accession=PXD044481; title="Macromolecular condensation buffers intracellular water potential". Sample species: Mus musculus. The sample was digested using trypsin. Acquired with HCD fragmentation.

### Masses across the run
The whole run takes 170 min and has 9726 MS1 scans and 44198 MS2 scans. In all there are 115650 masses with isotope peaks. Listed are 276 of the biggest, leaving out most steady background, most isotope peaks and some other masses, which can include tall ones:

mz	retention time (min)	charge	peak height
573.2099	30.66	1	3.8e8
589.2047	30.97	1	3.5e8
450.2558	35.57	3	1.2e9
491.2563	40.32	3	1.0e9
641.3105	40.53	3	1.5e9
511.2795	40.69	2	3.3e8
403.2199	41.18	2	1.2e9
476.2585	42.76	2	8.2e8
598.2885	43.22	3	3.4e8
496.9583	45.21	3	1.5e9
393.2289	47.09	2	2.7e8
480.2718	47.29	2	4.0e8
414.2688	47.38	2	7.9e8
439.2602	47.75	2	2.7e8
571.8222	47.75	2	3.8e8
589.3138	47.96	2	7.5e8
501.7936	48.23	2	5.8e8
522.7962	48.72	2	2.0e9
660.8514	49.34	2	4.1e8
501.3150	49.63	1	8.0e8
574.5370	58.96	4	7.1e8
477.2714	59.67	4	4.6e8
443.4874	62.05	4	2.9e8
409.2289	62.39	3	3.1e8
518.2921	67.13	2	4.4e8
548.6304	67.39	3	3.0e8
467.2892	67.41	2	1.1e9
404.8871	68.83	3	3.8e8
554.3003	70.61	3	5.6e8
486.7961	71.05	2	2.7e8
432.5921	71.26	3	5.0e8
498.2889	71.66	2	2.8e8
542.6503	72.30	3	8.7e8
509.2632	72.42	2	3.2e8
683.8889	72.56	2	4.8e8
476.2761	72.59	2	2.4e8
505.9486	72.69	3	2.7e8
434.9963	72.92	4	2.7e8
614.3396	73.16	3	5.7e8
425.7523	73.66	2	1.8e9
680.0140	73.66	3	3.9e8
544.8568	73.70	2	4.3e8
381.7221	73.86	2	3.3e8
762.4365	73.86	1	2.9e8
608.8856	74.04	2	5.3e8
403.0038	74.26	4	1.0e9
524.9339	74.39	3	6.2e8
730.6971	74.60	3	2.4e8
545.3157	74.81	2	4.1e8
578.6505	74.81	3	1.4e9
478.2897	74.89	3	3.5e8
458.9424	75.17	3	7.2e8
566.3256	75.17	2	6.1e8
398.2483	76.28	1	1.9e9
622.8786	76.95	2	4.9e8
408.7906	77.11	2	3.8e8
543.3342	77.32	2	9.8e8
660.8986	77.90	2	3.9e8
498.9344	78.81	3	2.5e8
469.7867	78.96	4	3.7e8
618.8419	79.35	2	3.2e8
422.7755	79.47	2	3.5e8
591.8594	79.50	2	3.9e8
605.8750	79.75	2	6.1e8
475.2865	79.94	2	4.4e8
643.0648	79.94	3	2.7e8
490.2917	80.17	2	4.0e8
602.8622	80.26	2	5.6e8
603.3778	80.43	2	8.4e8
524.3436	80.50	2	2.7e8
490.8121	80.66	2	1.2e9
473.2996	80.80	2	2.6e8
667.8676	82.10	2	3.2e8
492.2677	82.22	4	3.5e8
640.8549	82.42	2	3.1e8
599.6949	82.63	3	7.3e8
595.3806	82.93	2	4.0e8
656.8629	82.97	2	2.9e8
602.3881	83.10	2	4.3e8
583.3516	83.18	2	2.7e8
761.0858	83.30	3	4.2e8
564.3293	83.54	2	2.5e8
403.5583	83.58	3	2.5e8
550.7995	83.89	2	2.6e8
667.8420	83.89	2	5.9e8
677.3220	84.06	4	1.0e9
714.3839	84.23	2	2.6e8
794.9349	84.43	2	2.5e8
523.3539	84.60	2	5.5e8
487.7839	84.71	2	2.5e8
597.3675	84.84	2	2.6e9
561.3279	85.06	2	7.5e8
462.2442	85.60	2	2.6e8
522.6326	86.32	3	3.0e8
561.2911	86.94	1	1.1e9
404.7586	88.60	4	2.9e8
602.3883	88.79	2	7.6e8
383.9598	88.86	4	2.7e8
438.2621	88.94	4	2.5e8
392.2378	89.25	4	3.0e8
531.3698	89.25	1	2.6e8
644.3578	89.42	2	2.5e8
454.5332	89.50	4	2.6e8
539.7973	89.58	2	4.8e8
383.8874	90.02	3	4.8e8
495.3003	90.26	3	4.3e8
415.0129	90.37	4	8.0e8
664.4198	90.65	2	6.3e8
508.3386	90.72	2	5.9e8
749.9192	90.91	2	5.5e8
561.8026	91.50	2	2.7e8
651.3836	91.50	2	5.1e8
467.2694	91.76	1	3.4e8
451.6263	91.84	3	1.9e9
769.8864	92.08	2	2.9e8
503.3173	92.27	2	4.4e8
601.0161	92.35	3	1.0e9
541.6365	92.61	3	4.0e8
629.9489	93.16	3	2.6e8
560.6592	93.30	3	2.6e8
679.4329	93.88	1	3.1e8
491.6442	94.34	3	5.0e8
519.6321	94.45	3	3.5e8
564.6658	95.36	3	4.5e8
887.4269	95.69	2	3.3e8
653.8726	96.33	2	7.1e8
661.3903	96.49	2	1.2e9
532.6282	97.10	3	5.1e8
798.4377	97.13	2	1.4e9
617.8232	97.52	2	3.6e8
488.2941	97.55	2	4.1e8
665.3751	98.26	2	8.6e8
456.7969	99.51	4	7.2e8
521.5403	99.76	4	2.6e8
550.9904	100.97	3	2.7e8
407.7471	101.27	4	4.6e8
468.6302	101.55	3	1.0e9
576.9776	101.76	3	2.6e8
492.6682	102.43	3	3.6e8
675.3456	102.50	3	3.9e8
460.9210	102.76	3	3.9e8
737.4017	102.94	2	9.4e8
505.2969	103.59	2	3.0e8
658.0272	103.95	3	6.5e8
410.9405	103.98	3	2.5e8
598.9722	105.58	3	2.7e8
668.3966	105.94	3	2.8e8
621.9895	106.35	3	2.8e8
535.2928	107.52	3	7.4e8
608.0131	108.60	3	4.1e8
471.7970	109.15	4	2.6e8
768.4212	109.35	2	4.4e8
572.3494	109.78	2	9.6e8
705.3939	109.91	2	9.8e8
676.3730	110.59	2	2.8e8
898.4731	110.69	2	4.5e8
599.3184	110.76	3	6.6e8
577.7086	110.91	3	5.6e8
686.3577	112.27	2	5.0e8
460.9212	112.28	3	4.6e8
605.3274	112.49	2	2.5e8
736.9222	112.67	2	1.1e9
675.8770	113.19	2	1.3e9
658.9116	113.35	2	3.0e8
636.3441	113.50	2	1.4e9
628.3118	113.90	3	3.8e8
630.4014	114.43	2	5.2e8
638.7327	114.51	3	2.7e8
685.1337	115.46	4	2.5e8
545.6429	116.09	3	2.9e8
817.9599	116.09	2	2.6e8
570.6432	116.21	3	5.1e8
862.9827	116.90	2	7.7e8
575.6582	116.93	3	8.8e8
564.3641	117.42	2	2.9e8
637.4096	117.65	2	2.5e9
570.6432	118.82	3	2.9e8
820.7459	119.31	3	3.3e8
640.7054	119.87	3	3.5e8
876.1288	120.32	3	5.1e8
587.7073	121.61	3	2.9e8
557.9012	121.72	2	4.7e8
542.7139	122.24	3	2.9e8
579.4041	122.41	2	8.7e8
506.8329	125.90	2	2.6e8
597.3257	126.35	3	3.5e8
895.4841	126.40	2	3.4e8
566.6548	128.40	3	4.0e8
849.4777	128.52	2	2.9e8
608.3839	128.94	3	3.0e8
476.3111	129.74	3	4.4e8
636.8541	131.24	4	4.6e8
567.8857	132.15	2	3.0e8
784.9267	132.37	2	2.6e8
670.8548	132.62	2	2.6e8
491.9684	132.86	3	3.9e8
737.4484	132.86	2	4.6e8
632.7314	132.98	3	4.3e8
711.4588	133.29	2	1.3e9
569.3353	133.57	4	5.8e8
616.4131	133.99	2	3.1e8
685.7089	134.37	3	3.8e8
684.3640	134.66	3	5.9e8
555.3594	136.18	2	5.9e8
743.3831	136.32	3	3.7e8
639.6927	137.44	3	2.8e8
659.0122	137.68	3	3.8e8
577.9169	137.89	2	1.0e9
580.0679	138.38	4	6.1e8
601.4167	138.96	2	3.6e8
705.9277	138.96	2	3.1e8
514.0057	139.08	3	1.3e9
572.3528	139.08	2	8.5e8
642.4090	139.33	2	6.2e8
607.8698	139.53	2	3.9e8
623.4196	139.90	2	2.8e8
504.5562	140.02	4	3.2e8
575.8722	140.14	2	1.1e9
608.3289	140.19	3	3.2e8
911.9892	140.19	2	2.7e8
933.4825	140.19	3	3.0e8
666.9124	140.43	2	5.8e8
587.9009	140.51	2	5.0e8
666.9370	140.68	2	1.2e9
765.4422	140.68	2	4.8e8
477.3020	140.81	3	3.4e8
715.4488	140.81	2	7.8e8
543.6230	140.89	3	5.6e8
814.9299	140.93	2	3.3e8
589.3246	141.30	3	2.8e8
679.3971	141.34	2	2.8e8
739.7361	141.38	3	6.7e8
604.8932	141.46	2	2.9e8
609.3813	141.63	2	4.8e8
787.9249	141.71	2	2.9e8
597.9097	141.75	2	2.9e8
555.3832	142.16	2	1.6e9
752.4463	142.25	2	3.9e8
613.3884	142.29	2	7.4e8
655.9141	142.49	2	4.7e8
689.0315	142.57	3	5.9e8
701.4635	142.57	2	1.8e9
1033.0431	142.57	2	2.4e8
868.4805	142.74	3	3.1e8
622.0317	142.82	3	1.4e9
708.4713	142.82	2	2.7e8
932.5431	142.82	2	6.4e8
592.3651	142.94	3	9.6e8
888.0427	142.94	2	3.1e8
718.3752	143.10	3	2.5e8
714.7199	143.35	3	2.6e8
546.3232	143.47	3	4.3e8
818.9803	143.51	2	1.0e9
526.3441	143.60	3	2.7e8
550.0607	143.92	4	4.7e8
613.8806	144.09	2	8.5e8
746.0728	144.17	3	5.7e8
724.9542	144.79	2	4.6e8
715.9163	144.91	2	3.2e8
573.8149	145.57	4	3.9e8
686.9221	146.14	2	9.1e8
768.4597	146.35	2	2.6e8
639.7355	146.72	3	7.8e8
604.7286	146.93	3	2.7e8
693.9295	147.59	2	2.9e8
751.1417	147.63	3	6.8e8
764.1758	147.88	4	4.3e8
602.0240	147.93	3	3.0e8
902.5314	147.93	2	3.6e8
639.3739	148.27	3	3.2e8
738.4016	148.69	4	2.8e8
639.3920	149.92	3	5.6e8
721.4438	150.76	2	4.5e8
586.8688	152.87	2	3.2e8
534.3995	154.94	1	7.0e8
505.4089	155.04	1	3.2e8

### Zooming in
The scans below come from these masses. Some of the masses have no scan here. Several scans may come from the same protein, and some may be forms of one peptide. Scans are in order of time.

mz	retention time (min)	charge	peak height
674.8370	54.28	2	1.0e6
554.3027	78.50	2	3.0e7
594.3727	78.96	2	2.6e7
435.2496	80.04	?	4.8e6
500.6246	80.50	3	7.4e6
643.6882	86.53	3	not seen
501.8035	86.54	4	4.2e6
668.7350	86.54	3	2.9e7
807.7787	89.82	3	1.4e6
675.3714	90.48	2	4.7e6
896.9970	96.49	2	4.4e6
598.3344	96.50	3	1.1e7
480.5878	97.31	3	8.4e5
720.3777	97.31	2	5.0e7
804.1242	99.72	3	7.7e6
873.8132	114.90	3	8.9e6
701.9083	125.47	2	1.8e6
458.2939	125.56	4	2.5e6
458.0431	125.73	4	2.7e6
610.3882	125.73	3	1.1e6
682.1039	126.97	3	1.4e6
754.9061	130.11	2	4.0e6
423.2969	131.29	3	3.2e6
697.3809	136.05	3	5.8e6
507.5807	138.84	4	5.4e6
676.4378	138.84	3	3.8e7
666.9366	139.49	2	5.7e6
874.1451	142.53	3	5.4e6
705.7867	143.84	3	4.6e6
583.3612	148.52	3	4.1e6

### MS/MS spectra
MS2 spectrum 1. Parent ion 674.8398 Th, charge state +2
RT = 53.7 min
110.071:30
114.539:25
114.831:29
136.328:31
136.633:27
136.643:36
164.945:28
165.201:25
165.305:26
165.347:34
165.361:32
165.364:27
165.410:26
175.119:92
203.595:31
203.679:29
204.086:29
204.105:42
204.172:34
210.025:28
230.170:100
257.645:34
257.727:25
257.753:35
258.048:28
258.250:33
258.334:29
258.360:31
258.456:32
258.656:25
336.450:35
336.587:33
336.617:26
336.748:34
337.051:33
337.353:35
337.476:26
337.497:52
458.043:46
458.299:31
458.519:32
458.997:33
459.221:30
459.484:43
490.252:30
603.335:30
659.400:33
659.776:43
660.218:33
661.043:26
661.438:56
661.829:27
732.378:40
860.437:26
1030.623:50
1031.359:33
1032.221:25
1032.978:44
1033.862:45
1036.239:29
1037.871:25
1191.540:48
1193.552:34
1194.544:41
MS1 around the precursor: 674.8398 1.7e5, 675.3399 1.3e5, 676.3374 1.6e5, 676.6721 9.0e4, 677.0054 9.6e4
Leading candidate: [TMT6plex]-MELEQANER - 90%
Protein: Chromodomain Y-like protein (Cdyl, Q9WTK2)
Assigned peaks: cleaved tag at 230.17, y1 at 175.12, b4 at 732.38, b2 at 490.25, b3 at 603.34, b5 at 860.44

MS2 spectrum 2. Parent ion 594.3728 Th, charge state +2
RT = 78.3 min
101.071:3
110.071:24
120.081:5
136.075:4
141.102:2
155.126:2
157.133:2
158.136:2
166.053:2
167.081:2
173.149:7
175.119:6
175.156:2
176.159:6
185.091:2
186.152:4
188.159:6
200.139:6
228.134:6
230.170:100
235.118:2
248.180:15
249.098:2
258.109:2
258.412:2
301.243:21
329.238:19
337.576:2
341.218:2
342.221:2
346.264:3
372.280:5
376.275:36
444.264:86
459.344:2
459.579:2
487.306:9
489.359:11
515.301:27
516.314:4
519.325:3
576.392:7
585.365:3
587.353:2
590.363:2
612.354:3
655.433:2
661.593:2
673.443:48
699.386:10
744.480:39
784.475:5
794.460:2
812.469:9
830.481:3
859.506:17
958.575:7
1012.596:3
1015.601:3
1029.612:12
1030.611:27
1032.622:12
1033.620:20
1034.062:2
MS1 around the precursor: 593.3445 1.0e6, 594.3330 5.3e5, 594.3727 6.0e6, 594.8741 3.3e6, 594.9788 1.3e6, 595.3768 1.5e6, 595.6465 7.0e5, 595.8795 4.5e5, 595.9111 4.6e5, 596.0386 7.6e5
Leading candidate: [TMT6plex]-VDAPSLK[TMT6plex] - 99%
Protein: Decorin (Dcn, P28654)
Assigned peaks: cleaved tag at 230.17, b2 at 444.26, y4 at 673.44, y5 at 744.48, y1 at 376.28, b3 at 515.30, a1 at 301.24, b1 at 329.24, y6 at 859.51, y2 at 489.36, b5 at 699.39, a3 at 487.31, b6 at 812.47, y3 at 576.39, a6 at 784.48, b4 at 612.35, precursor-H2O++ at 585.37, internal PS at 185.09, b6-H2O at 794.46, internal PS-H2O at 167.08, y4-H2O at 655.43

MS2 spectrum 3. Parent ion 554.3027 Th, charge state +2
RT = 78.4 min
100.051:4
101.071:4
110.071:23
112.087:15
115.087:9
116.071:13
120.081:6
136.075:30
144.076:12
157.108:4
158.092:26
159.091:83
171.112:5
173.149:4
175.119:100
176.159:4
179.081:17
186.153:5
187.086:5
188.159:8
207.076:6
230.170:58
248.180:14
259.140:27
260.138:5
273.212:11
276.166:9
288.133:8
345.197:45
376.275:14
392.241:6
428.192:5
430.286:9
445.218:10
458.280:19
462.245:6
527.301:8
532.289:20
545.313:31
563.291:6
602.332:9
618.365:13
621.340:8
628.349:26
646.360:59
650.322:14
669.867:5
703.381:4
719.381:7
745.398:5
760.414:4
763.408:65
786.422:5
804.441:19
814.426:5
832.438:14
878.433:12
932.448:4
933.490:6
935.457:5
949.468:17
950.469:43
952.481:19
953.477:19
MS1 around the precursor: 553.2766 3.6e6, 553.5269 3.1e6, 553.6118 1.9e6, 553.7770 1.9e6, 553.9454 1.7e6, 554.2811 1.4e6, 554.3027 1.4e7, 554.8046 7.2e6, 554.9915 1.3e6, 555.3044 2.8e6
Leading candidate: [TMT6plex]-DLSTWTR - 99%
Protein: Beta-2-syntrophin (Sntb2, Q61235)
Assigned peaks: y1 at 175.12, W immonium at 159.09, y6 at 763.41, b4 at 646.36, cleaved tag at 230.17, b1 at 345.20, b3 at 545.31, y2-NH3 at 259.14, y1-NH3 at 158.09, b4-H2O at 628.35, b2 at 458.28, a5 at 804.44, R-NH3 immonium at 112.09, b5 at 832.44, y5 at 650.32, a4 at 618.37, y3-NH3 at 445.22, a2 at 430.29, y2 at 276.17, internal TW at 288.13, b3-H2O at 527.30, y4 at 563.29, y3 at 462.25, b6 at 933.49, y6-H2O at 745.40, internal TW-CO at 260.14, b5-H2O at 814.43, y1-H2O at 157.11

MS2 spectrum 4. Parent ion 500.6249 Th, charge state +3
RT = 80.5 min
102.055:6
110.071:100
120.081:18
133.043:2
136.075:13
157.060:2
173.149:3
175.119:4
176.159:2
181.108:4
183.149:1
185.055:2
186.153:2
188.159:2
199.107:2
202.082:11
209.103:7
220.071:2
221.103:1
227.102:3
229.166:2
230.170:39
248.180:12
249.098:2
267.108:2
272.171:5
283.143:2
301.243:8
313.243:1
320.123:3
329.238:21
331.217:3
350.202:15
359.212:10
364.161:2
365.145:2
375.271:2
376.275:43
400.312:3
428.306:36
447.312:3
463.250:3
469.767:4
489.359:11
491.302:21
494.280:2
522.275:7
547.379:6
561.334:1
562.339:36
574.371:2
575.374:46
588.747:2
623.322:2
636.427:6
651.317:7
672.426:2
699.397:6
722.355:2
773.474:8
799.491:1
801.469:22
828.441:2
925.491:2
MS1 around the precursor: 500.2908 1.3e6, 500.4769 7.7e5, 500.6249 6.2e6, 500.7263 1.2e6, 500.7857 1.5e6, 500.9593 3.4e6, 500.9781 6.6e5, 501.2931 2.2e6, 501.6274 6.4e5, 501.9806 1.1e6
Leading candidate: [TMT6plex]-VVFPEHADK[TMT6plex] - 99%
Protein: FGGY carbohydrate kinase domain-containing protein (Fggy, A2AJL3)
Assigned peaks: H immonium at 110.07, b3 at 575.37, y1 at 376.28, cleaved tag at 230.17, b2 at 428.31, y3 at 562.34, b5 at 801.47, b1 at 329.24, y2 at 491.30, F immonium at 120.08, y4++ at 350.20, a1 at 301.24, a5 at 773.47, internal HA at 209.10, y4 at 699.40, a3 at 547.38, E immonium at 102.06, b6++ at 469.77, internal HA-CO at 181.11, a2 at 400.31, internal PE at 227.10, y6++ at 463.25, internal PE-CO at 199.11, internal EH at 267.11, y6 at 925.49, b4 at 672.43, y5 at 828.44, internal PEH at 364.16, internal EH-H2O at 249.10

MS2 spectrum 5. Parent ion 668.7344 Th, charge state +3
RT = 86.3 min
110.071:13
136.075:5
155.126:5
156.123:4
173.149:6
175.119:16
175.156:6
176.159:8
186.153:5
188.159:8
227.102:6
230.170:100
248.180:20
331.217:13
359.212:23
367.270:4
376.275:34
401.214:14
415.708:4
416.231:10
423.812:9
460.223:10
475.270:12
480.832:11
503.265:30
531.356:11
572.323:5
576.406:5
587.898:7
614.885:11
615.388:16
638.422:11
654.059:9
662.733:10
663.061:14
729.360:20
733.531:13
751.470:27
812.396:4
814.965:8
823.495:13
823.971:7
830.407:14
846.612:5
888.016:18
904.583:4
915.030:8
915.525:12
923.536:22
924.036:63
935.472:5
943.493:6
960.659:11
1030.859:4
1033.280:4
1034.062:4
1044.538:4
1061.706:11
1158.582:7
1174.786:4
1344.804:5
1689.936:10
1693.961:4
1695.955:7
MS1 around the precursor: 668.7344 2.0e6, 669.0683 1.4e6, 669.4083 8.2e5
Leading candidate: [TMT6plex]-EGSPETLTNLK[TMT6plex]K[TMT6plex] - 99%
Protein: Very-long-chain (3R)-3-hydroxyacyl-CoA dehydratase 3 (Hacd3, Q8K2C9)
Assigned peaks: cleaved tag at 230.17, y1 at 376.28, b3 at 503.27, y9++ at 751.47, b1 at 359.21, b5 at 729.36, precursor-NH3+++ at 663.06, b6 at 830.41, a1 at 331.22, y11++ at 823.50, y2 at 733.53, a3 at 475.27, y4++ at 480.83, y5 at 1061.71, y5++ at 531.36, y4 at 960.66, y7++ at 638.42, b2 at 416.23, precursor-H2O+++ at 662.73, y3++ at 423.81, b11++ at 814.97, b9 at 1158.58, y6++ at 587.90, b7 at 943.49, internal PE at 227.10, y3 at 846.61, b6-H2O at 812.40, y6 at 1174.79, b8 at 1044.54, y2++ at 367.27

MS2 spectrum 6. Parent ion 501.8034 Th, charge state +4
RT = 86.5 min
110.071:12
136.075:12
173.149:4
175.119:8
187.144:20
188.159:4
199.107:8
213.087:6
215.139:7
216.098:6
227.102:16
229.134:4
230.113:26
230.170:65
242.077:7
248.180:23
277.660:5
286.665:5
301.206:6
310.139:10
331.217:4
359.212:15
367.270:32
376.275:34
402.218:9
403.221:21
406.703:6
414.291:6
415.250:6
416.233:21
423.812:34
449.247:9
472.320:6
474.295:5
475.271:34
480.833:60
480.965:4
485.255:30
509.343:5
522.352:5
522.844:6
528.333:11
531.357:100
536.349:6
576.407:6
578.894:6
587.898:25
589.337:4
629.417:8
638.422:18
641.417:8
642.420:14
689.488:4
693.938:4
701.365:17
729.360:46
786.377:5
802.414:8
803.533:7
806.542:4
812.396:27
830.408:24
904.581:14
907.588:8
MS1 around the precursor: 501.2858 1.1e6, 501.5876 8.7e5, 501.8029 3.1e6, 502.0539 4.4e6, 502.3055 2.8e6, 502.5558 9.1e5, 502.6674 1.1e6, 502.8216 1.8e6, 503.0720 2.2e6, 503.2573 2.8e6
The same neutral mass as scan 5, in a different charge state and at about the same time. Recurring here: scan 5's b6, y1, y2++, y3++, y4++, y5++, y6++ and y7++.
Leading candidate: [TMT6plex]-EGSPETLTNLK[TMT6plex]K[TMT6plex] - 99%
Protein: Very-long-chain (3R)-3-hydroxyacyl-CoA dehydratase 3 (Hacd3, Q8K2C9)
Assigned peaks: y5++ at 531.36, cleaved tag at 230.17, y4++ at 480.83, b5 at 729.36, a3 at 475.27, y1 at 376.28, y3++ at 423.81, y2++ at 367.27, b3-H2O at 485.26, b6-H2O at 812.40, y6++ at 587.90, b6 at 830.41, b2 at 416.23, internal TL-CO at 187.14, y7++ at 638.42, a5 at 701.37, internal PE at 227.10, b1 at 359.21, a6 at 802.41, internal PE-CO at 199.11, y7-H2O++ at 629.42, internal TL at 215.14, y6-H2O++ at 578.89, y5-NH3++ at 522.84, y4-NH3++ at 472.32, internal TN at 216.10, y5-H2O++ at 522.35, a1 at 331.22, y8-H2O++ at 693.94

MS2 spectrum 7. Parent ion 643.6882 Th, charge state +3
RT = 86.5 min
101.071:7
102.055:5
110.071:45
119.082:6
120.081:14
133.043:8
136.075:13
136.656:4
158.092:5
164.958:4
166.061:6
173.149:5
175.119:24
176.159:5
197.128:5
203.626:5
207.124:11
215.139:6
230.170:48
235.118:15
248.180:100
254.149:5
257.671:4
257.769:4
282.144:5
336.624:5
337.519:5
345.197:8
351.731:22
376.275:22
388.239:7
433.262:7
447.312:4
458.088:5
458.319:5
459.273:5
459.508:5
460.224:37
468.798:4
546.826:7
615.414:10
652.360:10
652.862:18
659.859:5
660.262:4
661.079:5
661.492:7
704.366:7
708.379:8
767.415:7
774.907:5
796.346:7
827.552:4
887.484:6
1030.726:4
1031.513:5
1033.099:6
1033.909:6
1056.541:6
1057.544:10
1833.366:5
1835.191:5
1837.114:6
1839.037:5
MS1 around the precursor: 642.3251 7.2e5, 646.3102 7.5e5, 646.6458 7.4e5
Leading candidate: [TMT6plex]-K[TMT6plex]DYVQAEVSFQ[Deamidated]R - 20% or [TMT6plex]-K[TMT6plex]DYVQAEVSFQR isolated at M+1 - 5%
A deamidated peptide is hard to tell from a heavier isotope of the unmodified one.
Protein: Superkiller complex protein 3 (Skic3, F8VPK0), if the peptide is right
Assigned peaks for the first candidate: cleaved tag at 230.17, y1 at 175.12, b2++ at 351.73, F immonium at 120.08, Y immonium at 136.08, b5++ at 546.83, Q immonium at 101.07, b3++ at 433.26, y1-NH3 at 158.09, E immonium at 102.06

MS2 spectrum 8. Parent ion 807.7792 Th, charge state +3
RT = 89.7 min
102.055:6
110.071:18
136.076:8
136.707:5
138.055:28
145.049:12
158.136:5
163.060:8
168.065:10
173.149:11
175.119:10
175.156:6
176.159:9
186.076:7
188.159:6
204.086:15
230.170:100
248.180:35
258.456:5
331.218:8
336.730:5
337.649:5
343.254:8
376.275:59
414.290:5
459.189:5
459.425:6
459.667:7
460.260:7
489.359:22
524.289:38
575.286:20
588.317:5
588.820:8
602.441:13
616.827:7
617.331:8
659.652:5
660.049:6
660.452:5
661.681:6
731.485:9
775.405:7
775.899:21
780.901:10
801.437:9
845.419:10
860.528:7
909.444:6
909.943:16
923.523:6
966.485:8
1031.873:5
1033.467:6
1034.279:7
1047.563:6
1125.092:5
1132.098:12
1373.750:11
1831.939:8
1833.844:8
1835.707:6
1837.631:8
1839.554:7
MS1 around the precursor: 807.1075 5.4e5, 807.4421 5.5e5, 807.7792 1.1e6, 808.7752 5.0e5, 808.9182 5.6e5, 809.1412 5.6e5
Leading candidate: [TMT6plex]-TEDK[TMT6plex]DAGGPTEEELLK[TMT6plex] isolated at M+2 - 99%
Protein: BTB/POZ domain-containing protein KCTD3 (Kctd3, Q8BFX3)
Assigned peaks: cleaved tag at 230.17, y1 at 376.28, b5++ at 524.29, y2 at 489.36, b3 at 575.29, b13++ isotope at 909.94, y3 at 602.44, y4 at 731.49, precursor-NH3+++ at 801.44, b1 at 331.22, b7++ isotope at 588.82, b8++ isotope at 617.33, b2 at 460.26, y5 at 860.53, b8++ at 616.83, E immonium at 102.06, b13++ at 909.44, b5 at 1047.56, b7++ at 588.32

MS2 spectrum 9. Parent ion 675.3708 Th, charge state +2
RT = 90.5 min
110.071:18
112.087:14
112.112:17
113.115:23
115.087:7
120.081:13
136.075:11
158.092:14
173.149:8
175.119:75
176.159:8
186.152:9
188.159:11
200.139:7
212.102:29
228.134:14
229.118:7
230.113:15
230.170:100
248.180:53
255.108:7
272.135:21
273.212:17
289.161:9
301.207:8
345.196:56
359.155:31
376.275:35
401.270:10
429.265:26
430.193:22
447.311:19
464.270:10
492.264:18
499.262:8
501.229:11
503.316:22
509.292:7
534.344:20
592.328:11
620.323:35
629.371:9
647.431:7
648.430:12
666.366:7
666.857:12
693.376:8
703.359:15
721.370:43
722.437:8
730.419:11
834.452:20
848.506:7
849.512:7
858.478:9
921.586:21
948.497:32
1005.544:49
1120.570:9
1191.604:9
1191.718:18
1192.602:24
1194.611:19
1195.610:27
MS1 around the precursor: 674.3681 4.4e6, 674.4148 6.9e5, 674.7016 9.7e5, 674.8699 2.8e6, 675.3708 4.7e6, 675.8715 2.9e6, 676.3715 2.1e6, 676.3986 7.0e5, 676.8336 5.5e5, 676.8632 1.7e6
Leading candidate: [TMT6plex]-DFQTLNLNR - 99%
Protein: BTB/POZ domain-containing protein KCTD3 (Kctd3, Q8BFX3)
Assigned peaks: cleaved tag at 230.17, y1 at 175.12, b1 at 345.20, y8 at 1005.54, b4 at 721.37, b3 at 620.32, b6 at 948.50, y2-NH3 at 272.14, b5 at 834.45, b2 at 492.26, b4-H2O at 703.36, R-NH3 immonium at 112.09, y1-NH3 at 158.09, F immonium at 120.08, precursor-NH3++ at 666.86, a3 at 592.33, y6 at 730.42, a2 at 464.27, y7 at 858.48, y2 at 289.16, y5 at 629.37, y4-NH3 at 499.26, a4 at 693.38, precursor-H2O++ at 666.37

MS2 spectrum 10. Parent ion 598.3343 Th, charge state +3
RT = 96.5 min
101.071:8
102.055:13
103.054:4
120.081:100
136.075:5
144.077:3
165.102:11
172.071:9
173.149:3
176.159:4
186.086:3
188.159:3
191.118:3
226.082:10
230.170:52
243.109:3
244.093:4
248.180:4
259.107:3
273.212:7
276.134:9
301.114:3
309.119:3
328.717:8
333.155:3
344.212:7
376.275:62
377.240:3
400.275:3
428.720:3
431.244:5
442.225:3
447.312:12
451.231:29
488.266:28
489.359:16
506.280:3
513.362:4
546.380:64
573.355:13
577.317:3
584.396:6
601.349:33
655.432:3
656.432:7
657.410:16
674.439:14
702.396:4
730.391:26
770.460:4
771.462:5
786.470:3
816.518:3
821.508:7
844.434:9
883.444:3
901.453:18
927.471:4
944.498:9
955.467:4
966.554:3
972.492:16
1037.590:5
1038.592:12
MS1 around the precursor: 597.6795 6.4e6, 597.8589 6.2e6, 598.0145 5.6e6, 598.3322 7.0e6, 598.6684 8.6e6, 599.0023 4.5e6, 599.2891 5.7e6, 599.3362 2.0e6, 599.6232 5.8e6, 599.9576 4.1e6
Leading candidate: [TMT6plex]-NSGIENGAFQGLK[TMT6plex] - 99%
Protein: Decorin (Dcn, P28654)
Assigned peaks: F immonium at 120.08, y3 at 546.38, y1 at 376.28, cleaved tag at 230.17, b4 at 601.35, b3 at 488.27, b5 at 730.39, b7 at 901.45, b8 at 972.49, y2 at 489.36, y4-NH3 at 657.41, y4 at 674.44, a4 at 573.36, E immonium at 102.06, internal EN-H2O at 226.08, internal FQ at 276.13, a8 at 944.50, b6 at 844.43, internal NG at 172.07, Q immonium at 101.07, b1 at 344.21, y5 at 821.51, y4-H2O at 656.43, b2 at 431.24, a5 at 702.40, b8-NH3 at 955.47, internal EN at 244.09, internal FQG at 333.16, internal NG-CO at 144.08, internal QG at 186.09, internal NGA at 243.11, internal ENG at 301.11, b7-H2O at 883.44
Likely interfering peptide: [TMT6plex]-GILAADESTGSIAK[TMT6plex], charge 3, m/z 597.68; its peaks: b2 at 400.28, y2 at 447.31, b3 at 513.36, b4 at 584.40, b5 at 655.43, b6 at 770.46

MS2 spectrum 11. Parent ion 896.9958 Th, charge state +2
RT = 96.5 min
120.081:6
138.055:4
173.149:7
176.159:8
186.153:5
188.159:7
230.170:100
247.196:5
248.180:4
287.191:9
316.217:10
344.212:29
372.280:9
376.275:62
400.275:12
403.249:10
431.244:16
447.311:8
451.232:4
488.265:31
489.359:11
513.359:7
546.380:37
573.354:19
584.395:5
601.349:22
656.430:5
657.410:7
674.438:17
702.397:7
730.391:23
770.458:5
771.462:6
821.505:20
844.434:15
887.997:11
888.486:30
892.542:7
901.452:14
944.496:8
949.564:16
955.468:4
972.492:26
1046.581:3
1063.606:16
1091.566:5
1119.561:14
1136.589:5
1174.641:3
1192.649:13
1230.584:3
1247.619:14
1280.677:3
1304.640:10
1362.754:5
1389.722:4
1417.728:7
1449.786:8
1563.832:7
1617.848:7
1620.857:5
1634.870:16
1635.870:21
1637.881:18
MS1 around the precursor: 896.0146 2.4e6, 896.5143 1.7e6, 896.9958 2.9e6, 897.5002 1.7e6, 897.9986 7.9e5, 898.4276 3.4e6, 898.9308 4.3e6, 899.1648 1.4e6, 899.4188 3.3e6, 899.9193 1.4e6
The same neutral mass as scan 10, at another charge and at about the same time. Shared peaks include scan 10's b6, b7, b8, y1, y2, y3, y4 and y5.
Leading candidate: [TMT6plex]-NSGIENGAFQGLK[TMT6plex] - 90%
Protein: Decorin (Dcn, P28654)
Assigned peaks: cleaved tag at 230.17, y1 at 376.28, y3 at 546.38, b3 at 488.27, precursor-NH3++ at 888.49, b1 at 344.21, b8 at 972.49, b5 at 730.39, b4 at 601.35, y5 at 821.51, a4 at 573.35, y4 at 674.44, y8 at 1063.61, b2 at 431.24, y7 at 949.56, b6 at 844.43, b9 at 1119.56, b10 at 1247.62, b7 at 901.45, y9 at 1192.65, y2 at 489.36, precursor-H2O++ at 888.00, a1 at 316.22, a2 at 403.25, b11 at 1304.64, a8 at 944.50, y12 at 1449.79, y6 at 892.54, y4-NH3 at 657.41, b12 at 1417.73, a5 at 702.40, F immonium at 120.08, y11 at 1362.75, a9 at 1091.57, y4-H2O at 656.43, a12 at 1389.72, b8-NH3 at 955.47, y8-NH3 at 1046.58, b10-NH3 at 1230.58, y9-H2O at 1174.64

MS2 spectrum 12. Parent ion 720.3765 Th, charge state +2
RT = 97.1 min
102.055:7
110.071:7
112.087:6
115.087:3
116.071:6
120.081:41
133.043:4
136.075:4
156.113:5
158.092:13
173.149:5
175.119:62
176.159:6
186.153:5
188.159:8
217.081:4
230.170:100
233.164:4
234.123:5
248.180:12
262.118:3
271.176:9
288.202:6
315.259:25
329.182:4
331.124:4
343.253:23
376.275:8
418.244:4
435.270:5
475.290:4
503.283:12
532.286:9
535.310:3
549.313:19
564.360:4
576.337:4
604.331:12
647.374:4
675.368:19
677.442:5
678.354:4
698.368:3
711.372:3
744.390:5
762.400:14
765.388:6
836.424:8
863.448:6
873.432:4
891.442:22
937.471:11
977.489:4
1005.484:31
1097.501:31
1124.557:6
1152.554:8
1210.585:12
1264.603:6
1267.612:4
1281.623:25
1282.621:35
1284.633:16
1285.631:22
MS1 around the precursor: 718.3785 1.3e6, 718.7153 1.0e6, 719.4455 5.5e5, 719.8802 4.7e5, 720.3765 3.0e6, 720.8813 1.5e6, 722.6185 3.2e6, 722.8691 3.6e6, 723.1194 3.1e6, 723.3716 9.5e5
Leading candidate: [TMT6plex]-IC[Carbamidomethyl]TASENFLR - 99%
Protein: Neuronal membrane glycoprotein M6-a (Gpm6a, P35802)
Assigned peaks: cleaved tag at 230.17, y1 at 175.12, F immonium at 120.08, b7 at 1005.48, y9 at 1097.50, a1 at 315.26, b1 at 343.25, b6 at 891.44, y4 at 549.31, b4 at 675.37, b5 at 762.40, y1-NH3 at 158.09, b2 at 503.28, b3 at 604.33, y8 at 937.47, y2-NH3 at 271.18, y4-NH3 at 532.29, b8 at 1152.55, y7 at 836.42, E immonium at 102.06, R-NH3 immonium at 112.09, y2 at 288.20, a6 at 863.45, y6 at 765.39, a8 at 1124.56, b5-H2O at 744.39, internal NF-CO at 234.12, y3 at 435.27, internal SE at 217.08, a3 at 576.34, a7 at 977.49, internal SEN at 331.12, C(cam) immonium at 133.04, b6-H2O at 873.43, y3-NH3 at 418.24, a2 at 475.29, a4 at 647.37, y5 at 678.35, precursor-H2O++ at 711.37, internal NF at 262.12

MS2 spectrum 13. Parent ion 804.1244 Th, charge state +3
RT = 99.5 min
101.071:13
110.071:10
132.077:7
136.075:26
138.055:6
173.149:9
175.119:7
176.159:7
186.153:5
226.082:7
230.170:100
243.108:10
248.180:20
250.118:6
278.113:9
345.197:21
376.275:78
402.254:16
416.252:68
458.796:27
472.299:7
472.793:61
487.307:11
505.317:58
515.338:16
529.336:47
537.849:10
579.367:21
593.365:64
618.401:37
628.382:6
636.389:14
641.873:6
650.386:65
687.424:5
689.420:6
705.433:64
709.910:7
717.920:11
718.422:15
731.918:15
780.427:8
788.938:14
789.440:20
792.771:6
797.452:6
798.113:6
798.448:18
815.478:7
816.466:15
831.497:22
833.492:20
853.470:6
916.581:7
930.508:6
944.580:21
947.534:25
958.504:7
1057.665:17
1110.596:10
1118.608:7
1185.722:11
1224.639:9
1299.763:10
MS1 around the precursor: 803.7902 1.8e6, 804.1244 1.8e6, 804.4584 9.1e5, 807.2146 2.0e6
Leading candidate: [TMT6plex]-DK[TMT6plex]EILQNYNQSLEK[TMT6plex] isolated at M+1 - 99%
Protein: Superkiller complex protein 3 (Skic3, F8VPK0)
Assigned peaks: cleaved tag at 230.17, y1 at 376.28, b3++ at 416.25, b7++ at 650.39, b6++ at 593.37, y4 at 705.43, b4++ at 472.79, y2 at 505.32, b5++ at 529.34, y3 at 618.40, Y immonium at 136.08, y6 at 947.53, b3 at 831.50, b4 at 944.58, b1 at 345.20, y5 at 833.49, b9++ isotope at 789.44, precursor-NH3+++ isotope at 798.45, b5 at 1057.67, b8++ at 731.92, y5-NH3 at 816.47, b9++ at 788.94, Q immonium at 101.07, y2-H2O at 487.31, b6 at 1185.72, b7 at 1299.76, internal QN at 243.11, y7 at 1110.60, internal NY at 278.11, y8 at 1224.64, b9-NH3++ at 780.43, a4 at 916.58, y5-H2O at 815.48, precursor-NH3+++ at 798.11, b7-NH3++ at 641.87, y6-NH3 at 930.51, internal NY-CO at 250.12, y4-H2O at 687.42

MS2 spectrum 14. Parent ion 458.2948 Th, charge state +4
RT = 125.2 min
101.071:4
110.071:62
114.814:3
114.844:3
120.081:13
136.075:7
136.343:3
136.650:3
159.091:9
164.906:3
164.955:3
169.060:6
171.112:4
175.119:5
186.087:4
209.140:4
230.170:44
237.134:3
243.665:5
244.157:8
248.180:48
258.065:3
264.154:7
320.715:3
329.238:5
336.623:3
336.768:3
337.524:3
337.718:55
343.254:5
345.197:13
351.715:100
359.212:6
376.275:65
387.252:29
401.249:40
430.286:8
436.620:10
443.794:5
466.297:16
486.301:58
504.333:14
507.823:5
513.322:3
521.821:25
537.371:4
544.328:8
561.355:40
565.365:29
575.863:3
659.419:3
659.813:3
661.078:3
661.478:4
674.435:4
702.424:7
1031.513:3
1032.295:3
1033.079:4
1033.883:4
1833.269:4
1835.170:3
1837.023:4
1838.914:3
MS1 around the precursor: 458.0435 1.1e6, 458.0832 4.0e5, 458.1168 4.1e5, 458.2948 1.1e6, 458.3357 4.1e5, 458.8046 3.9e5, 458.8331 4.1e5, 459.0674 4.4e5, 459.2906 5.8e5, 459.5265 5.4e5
Leading candidate: [TMT6plex]-VHVHVLGALLGQK[TMT6plex] isolated at M+1 - 99%
Protein: Superkiller complex protein 3 (Skic3, F8VPK0)
Assigned peaks: b4++ at 351.72, y1 at 376.28, H immonium at 110.07, b7++ at 486.30, cleaved tag at 230.17, b5++ at 401.25, y3 at 561.36, b3 at 565.37, b8++ at 521.82, b2 at 466.30, y2 at 504.33, y2-NH3++ at 244.16, y3-NH3 at 544.33, b4 at 702.42, b1 at 329.24, internal HV-CO at 209.14, y4 at 674.44, Q immonium at 101.07, internal GQ at 186.09, a3 at 537.37, internal LG at 171.11, internal HV at 237.13

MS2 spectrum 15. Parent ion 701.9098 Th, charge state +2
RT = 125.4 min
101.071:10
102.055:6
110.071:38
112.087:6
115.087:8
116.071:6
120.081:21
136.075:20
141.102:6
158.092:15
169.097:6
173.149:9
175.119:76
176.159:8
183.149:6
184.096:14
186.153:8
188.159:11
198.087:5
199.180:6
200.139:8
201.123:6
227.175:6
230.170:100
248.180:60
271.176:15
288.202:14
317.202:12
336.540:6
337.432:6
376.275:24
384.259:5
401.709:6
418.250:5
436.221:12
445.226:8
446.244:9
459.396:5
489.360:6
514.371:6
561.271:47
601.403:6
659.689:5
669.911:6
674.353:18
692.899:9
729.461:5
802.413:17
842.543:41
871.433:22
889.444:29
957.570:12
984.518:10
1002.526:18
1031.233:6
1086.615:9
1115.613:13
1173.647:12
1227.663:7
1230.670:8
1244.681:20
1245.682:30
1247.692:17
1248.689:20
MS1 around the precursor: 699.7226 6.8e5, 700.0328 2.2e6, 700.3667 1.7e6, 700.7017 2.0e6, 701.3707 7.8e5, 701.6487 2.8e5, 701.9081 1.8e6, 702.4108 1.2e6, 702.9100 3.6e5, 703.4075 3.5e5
Leading candidate: [TMT6plex]-SEDLQSLLLR - 99%
Protein: Caspase-9 (Casp9, Q8C3Q9)
Assigned peaks: cleaved tag at 230.17, y1 at 175.12, b3 at 561.27, y7 at 842.54, b6 at 889.44, b6-H2O at 871.43, b4 at 674.35, b7 at 1002.53, b5 at 802.41, y2-NH3 at 271.18, y1-NH3 at 158.09, y2 at 288.20, b8 at 1115.61, y8 at 957.57, b1 at 317.20, b7-H2O at 984.52, Q immonium at 101.07, b2 at 446.24, precursor-H2O++ at 692.90, y9 at 1086.62, E immonium at 102.06, R-NH3 immonium at 112.09, internal SL at 201.12, internal LL-CO at 199.18, internal LL at 227.18, y5 at 601.40, y4 at 514.37, y3-NH3 at 384.26, a2 at 418.25, y6 at 729.46

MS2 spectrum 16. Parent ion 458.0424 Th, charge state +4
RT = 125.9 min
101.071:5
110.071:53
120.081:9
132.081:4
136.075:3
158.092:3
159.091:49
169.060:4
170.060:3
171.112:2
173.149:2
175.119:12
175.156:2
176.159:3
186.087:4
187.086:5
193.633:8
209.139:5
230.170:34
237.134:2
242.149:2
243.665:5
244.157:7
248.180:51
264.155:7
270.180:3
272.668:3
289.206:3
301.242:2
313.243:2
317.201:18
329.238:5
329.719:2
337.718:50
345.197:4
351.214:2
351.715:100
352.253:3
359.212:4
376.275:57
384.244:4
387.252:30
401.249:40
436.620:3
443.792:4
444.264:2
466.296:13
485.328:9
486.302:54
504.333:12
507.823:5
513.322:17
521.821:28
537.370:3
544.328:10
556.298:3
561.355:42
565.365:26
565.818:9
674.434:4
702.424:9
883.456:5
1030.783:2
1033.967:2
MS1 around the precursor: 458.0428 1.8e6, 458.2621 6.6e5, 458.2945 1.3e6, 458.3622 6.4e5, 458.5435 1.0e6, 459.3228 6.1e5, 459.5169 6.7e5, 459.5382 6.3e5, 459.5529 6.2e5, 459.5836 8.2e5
Leading candidate: [TMT6plex]-VHVHVLGALLGQK[TMT6plex] - 99%
Protein: Superkiller complex protein 3 (Skic3, F8VPK0)
Assigned peaks: b4++ at 351.72, y1 at 376.28, b7++ at 486.30, H immonium at 110.07, y3 at 561.36, b5++ at 401.25, cleaved tag at 230.17, b8++ at 521.82, b3 at 565.37, b2 at 466.30, y2 at 504.33, y3-NH3 at 544.33, b4 at 702.42, y2-NH3++ at 244.16, b1 at 329.24, Q immonium at 101.07, internal HV-CO at 209.14, internal GQ at 186.09, y4 at 674.43, y3-NH3++ at 272.67, a3 at 537.37, internal GQ-CO at 158.09, internal VLG at 270.18, internal HV at 237.13, internal LGA at 242.15, internal LG at 171.11, a1 at 301.24

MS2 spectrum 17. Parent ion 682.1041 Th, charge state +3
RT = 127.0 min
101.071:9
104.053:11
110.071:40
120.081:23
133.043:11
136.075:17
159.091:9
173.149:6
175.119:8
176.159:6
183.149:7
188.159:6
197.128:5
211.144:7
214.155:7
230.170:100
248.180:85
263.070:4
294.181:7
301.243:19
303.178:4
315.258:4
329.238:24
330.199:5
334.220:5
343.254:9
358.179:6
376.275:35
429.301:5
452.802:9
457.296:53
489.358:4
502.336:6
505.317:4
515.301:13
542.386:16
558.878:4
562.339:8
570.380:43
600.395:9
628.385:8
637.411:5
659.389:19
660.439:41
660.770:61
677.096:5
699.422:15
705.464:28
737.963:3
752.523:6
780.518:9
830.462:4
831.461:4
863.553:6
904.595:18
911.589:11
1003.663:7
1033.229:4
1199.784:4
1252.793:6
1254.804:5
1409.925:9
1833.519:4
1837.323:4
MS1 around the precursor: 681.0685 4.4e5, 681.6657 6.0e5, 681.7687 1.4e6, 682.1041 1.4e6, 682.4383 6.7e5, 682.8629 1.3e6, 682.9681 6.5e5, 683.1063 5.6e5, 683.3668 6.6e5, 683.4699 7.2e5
Leading candidate: [TMT6plex]-VQIPIM[Oxidation]LVGNK[TMT6plex]K[TMT6plex] isolated at M+1 - 99%
Protein: GTP-binding protein Rheb (Rheb, Q921J2)
Assigned peaks: cleaved tag at 230.17, precursor-CH4SO+++ isotope at 660.77, b2 at 457.30, b3 at 570.38, precursor-CH4SO+++ at 660.44, y1 at 376.28, b1 at 329.24, a1 at 301.24, y4 at 904.60, a3 at 542.39, M immonium at 104.05, y9-CH4SO at 1409.93, b5 at 780.52, y4++ at 452.80, Q immonium at 101.07, y5 at 1003.66, internal PIM[Oxidation] at 358.18, y5++ at 502.34, b6-CH4SO at 863.55, a5 at 752.52, a2 at 429.30, y7-CH4SO at 1199.78, y6++ at 558.88

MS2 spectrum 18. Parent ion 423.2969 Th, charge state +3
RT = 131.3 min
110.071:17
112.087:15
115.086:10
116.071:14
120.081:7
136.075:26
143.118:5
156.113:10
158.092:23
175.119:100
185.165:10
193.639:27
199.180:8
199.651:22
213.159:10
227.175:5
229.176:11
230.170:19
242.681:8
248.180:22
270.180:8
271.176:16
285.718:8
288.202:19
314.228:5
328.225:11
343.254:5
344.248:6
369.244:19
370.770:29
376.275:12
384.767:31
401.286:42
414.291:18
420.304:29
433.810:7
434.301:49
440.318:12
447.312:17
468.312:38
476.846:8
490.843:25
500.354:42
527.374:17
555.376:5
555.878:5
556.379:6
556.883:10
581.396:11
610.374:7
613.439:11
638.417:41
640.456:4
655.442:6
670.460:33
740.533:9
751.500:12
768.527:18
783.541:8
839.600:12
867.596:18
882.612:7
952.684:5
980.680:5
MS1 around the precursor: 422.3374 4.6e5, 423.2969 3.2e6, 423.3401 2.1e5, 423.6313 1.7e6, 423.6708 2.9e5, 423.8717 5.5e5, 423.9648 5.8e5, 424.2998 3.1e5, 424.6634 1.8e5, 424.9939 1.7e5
Leading candidate: [TMT6plex]-RVLGLVLLR - 99%
Protein: Small nuclear ribonucleoprotein-associated protein B (Snrpb, P27048) (or a close relative)
Assigned peaks: y1 at 175.12, b6++ at 434.30, y3 at 401.29, y4 at 500.35, b4-NH3 at 638.42, b2-NH3 at 468.31, y6 at 670.46, b5++ at 384.77, b1++ at 193.64, b7++ at 490.84, y1-NH3 at 158.09, y2 at 288.20, cleaved tag at 230.17, b5 at 768.53, b6 at 867.60, y2-NH3 at 271.18, R-NH3 immonium at 112.09, b5-NH3 at 751.50, a6 at 839.60, b4++ at 328.23, y5 at 613.44, b3-NH3 at 581.40, internal VL at 213.16, internal VL-CO at 185.17, a5 at 740.53, internal VLG at 270.18, y7 at 783.54, internal LL-CO at 199.18, y8 at 882.61, b4 at 655.44, internal LL at 227.18, a7 at 952.68, b7 at 980.68

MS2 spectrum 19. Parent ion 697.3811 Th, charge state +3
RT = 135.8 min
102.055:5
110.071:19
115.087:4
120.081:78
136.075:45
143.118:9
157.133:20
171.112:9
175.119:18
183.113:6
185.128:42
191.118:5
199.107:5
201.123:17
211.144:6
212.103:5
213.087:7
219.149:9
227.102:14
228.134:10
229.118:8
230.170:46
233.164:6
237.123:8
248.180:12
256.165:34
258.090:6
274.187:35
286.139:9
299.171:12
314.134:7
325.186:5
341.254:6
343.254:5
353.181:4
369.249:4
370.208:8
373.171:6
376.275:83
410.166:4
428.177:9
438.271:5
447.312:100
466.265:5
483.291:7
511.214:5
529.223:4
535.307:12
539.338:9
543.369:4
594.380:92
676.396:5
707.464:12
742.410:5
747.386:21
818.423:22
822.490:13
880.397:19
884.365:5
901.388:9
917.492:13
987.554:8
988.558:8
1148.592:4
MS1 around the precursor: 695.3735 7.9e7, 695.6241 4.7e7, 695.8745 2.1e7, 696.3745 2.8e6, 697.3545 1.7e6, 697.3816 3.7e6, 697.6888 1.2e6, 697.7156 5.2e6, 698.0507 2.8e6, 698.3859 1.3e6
Leading candidate: LAALNPESNTSGLDIFAK[TMT6plex] - 99%
Protein: Chloride intracellular channel protein 1 (Clic1, Q9Z1Q5)
Assigned peaks: y2 at 447.31, y3 at 594.38, y1 at 376.28, F immonium at 120.08, cleaved tag at 230.17, b2 at 185.13, b3 at 256.17, y12-NH3++ at 747.39, a2 at 157.13, internal LD-CO at 201.12, internal PE at 227.10, y5 at 822.49, y4 at 707.46, internal ALN at 299.17, internal LN at 228.13, internal GL-CO at 143.12, internal GL at 171.11, internal GLD at 286.14, internal NPES at 428.18, internal LD at 229.12, internal AALN at 370.21, b5 at 483.29, internal PES at 314.13, internal SGLD at 373.17, a4 at 341.25, internal LNP at 325.19, E immonium at 102.06, internal PE-CO at 199.11, internal NP at 212.10, b5-NH3 at 466.27, internal PESNT at 529.22, b4 at 369.25

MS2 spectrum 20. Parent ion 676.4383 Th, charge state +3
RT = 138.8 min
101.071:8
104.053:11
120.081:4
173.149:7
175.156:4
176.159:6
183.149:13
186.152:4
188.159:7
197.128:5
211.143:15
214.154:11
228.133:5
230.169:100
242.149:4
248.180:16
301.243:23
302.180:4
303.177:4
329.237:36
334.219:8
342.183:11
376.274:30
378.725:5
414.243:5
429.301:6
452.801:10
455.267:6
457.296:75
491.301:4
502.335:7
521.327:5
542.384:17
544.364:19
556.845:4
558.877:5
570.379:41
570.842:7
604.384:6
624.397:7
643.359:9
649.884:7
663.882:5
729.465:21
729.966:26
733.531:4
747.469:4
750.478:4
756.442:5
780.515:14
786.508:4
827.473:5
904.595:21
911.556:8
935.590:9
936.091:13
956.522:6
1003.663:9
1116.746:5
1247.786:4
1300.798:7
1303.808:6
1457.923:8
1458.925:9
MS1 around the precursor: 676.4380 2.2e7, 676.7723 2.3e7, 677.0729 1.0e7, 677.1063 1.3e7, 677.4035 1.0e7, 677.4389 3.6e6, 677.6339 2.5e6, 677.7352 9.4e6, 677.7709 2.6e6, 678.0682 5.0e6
Leading candidate: [TMT6plex]-VQIPIMLVGNK[TMT6plex]K[TMT6plex] - 99%
Protein: GTP-binding protein Rheb (Rheb, Q921J2)
Assigned peaks: cleaved tag at 230.17, b2 at 457.30, b3 at 570.38, b1 at 329.24, y1 at 376.27, y9++ isotope at 729.97, a1 at 301.24, y9++ at 729.47, y4 at 904.60, a3 at 542.38, internal IP at 211.14, b5 at 780.52, internal IP-CO at 183.15, internal QI-CO at 214.15, internal PIM at 342.18, M immonium at 104.05, y4++ at 452.80, y9 isotope at 1458.93, y5 at 1003.66, b6 at 911.56, Q immonium at 101.07, y9 at 1457.92, y5++ at 502.34, y7++ at 624.40, a2 at 429.30, internal IPIM at 455.27, y6 at 1116.75, y6++ at 558.88, y2 at 733.53, internal QI at 242.15, y7 at 1247.79

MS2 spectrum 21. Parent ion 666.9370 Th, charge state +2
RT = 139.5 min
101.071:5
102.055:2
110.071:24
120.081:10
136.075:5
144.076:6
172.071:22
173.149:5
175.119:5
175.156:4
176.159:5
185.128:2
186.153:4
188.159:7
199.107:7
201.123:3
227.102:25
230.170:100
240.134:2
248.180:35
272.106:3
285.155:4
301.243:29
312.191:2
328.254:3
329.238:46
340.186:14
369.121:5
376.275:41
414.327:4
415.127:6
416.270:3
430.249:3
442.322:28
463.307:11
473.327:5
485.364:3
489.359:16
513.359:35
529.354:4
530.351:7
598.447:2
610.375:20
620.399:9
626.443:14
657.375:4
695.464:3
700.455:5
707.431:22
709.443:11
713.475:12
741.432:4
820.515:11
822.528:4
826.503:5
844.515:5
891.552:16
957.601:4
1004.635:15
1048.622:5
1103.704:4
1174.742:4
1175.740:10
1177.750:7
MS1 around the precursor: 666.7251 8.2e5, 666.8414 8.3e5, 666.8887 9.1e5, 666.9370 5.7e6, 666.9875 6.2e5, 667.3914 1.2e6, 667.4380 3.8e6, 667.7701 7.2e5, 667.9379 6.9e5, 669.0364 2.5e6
Leading candidate: [TMT6plex]-VIAISMLK[TMT6plex] - 99%
Protein: Dedicator of cytokinesis protein 9 (Dock9, Q8BIK4)
Assigned peaks: cleaved tag at 230.17, b1 at 329.24, y1 at 376.28, b3 at 513.36, a1 at 301.24, b2 at 442.32, y4 at 707.43, y6 at 891.55, y2 at 489.36, y7 at 1004.64, b4 at 626.44, b5 at 713.48, y5 at 820.52, y3 at 620.40, b6-H2O at 826.50, b6 at 844.52, a2 at 414.33, b7 at 957.60, b5-H2O at 695.46, internal IS at 201.12, a3 at 485.36, a4 at 598.45, internal IA at 185.13

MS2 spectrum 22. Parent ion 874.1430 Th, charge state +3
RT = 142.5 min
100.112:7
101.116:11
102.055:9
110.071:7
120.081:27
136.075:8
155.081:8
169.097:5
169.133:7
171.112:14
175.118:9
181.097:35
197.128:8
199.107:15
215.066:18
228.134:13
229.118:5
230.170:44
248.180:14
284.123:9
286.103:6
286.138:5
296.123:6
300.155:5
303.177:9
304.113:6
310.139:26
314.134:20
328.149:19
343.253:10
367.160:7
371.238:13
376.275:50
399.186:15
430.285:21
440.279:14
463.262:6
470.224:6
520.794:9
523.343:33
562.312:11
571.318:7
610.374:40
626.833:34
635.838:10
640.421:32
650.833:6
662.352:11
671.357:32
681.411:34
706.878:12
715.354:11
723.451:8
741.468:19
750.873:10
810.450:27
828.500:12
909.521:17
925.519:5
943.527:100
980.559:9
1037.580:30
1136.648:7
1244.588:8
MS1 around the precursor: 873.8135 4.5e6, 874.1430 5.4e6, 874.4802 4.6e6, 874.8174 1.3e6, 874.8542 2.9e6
Leading candidate: no confident match

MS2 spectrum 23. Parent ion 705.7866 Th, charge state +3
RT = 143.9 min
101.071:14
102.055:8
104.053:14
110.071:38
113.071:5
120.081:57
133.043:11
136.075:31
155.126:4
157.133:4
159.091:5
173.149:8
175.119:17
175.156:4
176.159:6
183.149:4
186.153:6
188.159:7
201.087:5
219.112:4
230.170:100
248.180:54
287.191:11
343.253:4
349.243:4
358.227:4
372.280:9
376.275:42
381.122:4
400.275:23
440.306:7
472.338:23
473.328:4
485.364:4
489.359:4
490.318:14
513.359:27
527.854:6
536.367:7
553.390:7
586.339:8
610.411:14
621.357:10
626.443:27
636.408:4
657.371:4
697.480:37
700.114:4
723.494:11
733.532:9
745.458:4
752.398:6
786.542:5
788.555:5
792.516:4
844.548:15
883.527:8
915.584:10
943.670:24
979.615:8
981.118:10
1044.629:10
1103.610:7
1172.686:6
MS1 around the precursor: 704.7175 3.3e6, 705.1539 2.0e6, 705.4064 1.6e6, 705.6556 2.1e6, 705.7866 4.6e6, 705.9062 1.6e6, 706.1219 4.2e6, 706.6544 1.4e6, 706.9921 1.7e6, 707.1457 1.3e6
Leading candidate: [TMT6plex]-GLLLAFAEQPIK[TMT6plex]K[TMT6plex] - 99%
Protein: FGGY carbohydrate kinase domain-containing protein (Fggy, A2AJL3)
Assigned peaks: cleaved tag at 230.17, F immonium at 120.08, y1 at 376.28, b5 at 697.48, b3 at 513.36, b4 at 626.44, y4 at 943.67, y4++ at 472.34, b2 at 400.28, b6 at 844.55, Q immonium at 101.07, b1 at 287.19, b7 at 915.58, b8 at 1044.63, a2 at 372.28, y2 at 733.53, E immonium at 102.06, y5++ at 536.37, b9 at 1172.69, y5-NH3++ at 527.85, internal AE at 201.09, a3 at 485.36, internal AF at 219.11, precursor-NH3+++ at 700.11, y7++ at 636.41, y9++ at 745.46

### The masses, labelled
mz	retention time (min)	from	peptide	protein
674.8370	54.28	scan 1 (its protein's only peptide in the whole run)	[TMT6plex]-MELEQANER	Cdyl (rests on one peptide)
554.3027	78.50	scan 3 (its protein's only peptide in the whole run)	[TMT6plex]-DLSTWTR	Sntb2 (rests on one peptide)
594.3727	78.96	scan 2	[TMT6plex]-VDAPSLK[TMT6plex]	Dcn
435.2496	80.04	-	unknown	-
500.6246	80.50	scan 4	[TMT6plex]-VVFPEHADK[TMT6plex]	Fggy
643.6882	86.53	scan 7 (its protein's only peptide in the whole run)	[TMT6plex]-K[TMT6plex]DYVQAEVSFQ[Deamidated]R (only a guess)	Skic3, if the peptide is right (rests on one peptide)
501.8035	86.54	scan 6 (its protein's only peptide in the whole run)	[TMT6plex]-EGSPETLTNLK[TMT6plex]K[TMT6plex]	Hacd3 (rests on one peptide)
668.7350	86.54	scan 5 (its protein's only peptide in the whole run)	[TMT6plex]-EGSPETLTNLK[TMT6plex]K[TMT6plex]	Hacd3 (rests on one peptide)
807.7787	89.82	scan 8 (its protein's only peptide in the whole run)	[TMT6plex]-TEDK[TMT6plex]DAGGPTEEELLK[TMT6plex] isolated at M+2	Kctd3 (rests on one peptide)
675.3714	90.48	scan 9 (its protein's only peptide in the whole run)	[TMT6plex]-DFQTLNLNR	Kctd3 (rests on one peptide)
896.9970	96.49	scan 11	[TMT6plex]-NSGIENGAFQGLK[TMT6plex]	Dcn
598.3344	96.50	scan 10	[TMT6plex]-NSGIENGAFQGLK[TMT6plex]	Dcn
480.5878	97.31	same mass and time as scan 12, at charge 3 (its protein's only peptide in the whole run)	[TMT6plex]-IC[Carbamidomethyl]TASENFLR	Gpm6a (rests on one peptide)
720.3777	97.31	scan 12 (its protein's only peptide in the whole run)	[TMT6plex]-IC[Carbamidomethyl]TASENFLR	Gpm6a (rests on one peptide)
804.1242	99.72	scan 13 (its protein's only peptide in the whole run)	[TMT6plex]-DK[TMT6plex]EILQNYNQSLEK[TMT6plex] isolated at M+1	Skic3 (rests on one peptide)
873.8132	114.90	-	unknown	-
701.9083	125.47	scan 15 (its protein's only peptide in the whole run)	[TMT6plex]-SEDLQSLLLR	Casp9 (rests on one peptide)
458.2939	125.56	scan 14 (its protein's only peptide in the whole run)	[TMT6plex]-VHVHVLGALLGQK[TMT6plex] isolated at M+1	Skic3 (rests on one peptide)
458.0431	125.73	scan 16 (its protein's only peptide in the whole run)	[TMT6plex]-VHVHVLGALLGQK[TMT6plex]	Skic3 (rests on one peptide)
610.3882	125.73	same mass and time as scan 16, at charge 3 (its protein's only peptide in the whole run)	[TMT6plex]-VHVHVLGALLGQK[TMT6plex]	Skic3 (rests on one peptide)
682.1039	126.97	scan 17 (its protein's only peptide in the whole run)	[TMT6plex]-VQIPIM[Oxidation]LVGNK[TMT6plex]K[TMT6plex] isolated at M+1	Rheb (rests on one peptide)
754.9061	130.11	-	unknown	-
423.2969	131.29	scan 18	[TMT6plex]-RVLGLVLLR	Snrpb (or a close relative)
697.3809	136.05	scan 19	LAALNPESNTSGLDIFAK[TMT6plex]	Clic1
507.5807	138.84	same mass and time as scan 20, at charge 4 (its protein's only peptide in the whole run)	[TMT6plex]-VQIPIMLVGNK[TMT6plex]K[TMT6plex]	Rheb (rests on one peptide)
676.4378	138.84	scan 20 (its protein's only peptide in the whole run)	[TMT6plex]-VQIPIMLVGNK[TMT6plex]K[TMT6plex]	Rheb (rests on one peptide)
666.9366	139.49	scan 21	[TMT6plex]-VIAISMLK[TMT6plex]	Dock9
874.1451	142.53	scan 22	unknown	-
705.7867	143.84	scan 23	[TMT6plex]-GLLLAFAEQPIK[TMT6plex]K[TMT6plex]	Fggy
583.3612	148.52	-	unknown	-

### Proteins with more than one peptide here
- Scans 2, 10 and 11: 2 peptides of Decorin (Dcn, P28654). These scans cover residues 183-195 and 231-237 of its 354 residues.
- Scans 4 and 23: 2 peptides of FGGY carbohydrate kinase domain-containing protein (Fggy, A2AJL3). These scans cover residues 32-44 and 517-525 of its 552 residues.
- Scans 8 and 9: 2 peptides of BTB/POZ domain-containing protein KCTD3 (Kctd3, Q8BFX3). These scans cover residues 580-595 and 671-679 of its 815 residues.
- Scans 13, 14 and 16: 2 peptides of Superkiller complex protein 3 (Skic3, F8VPK0). These scans cover residues 735-747 and 1312-1325 of its 1563 residues. Scan 7 may belong here too.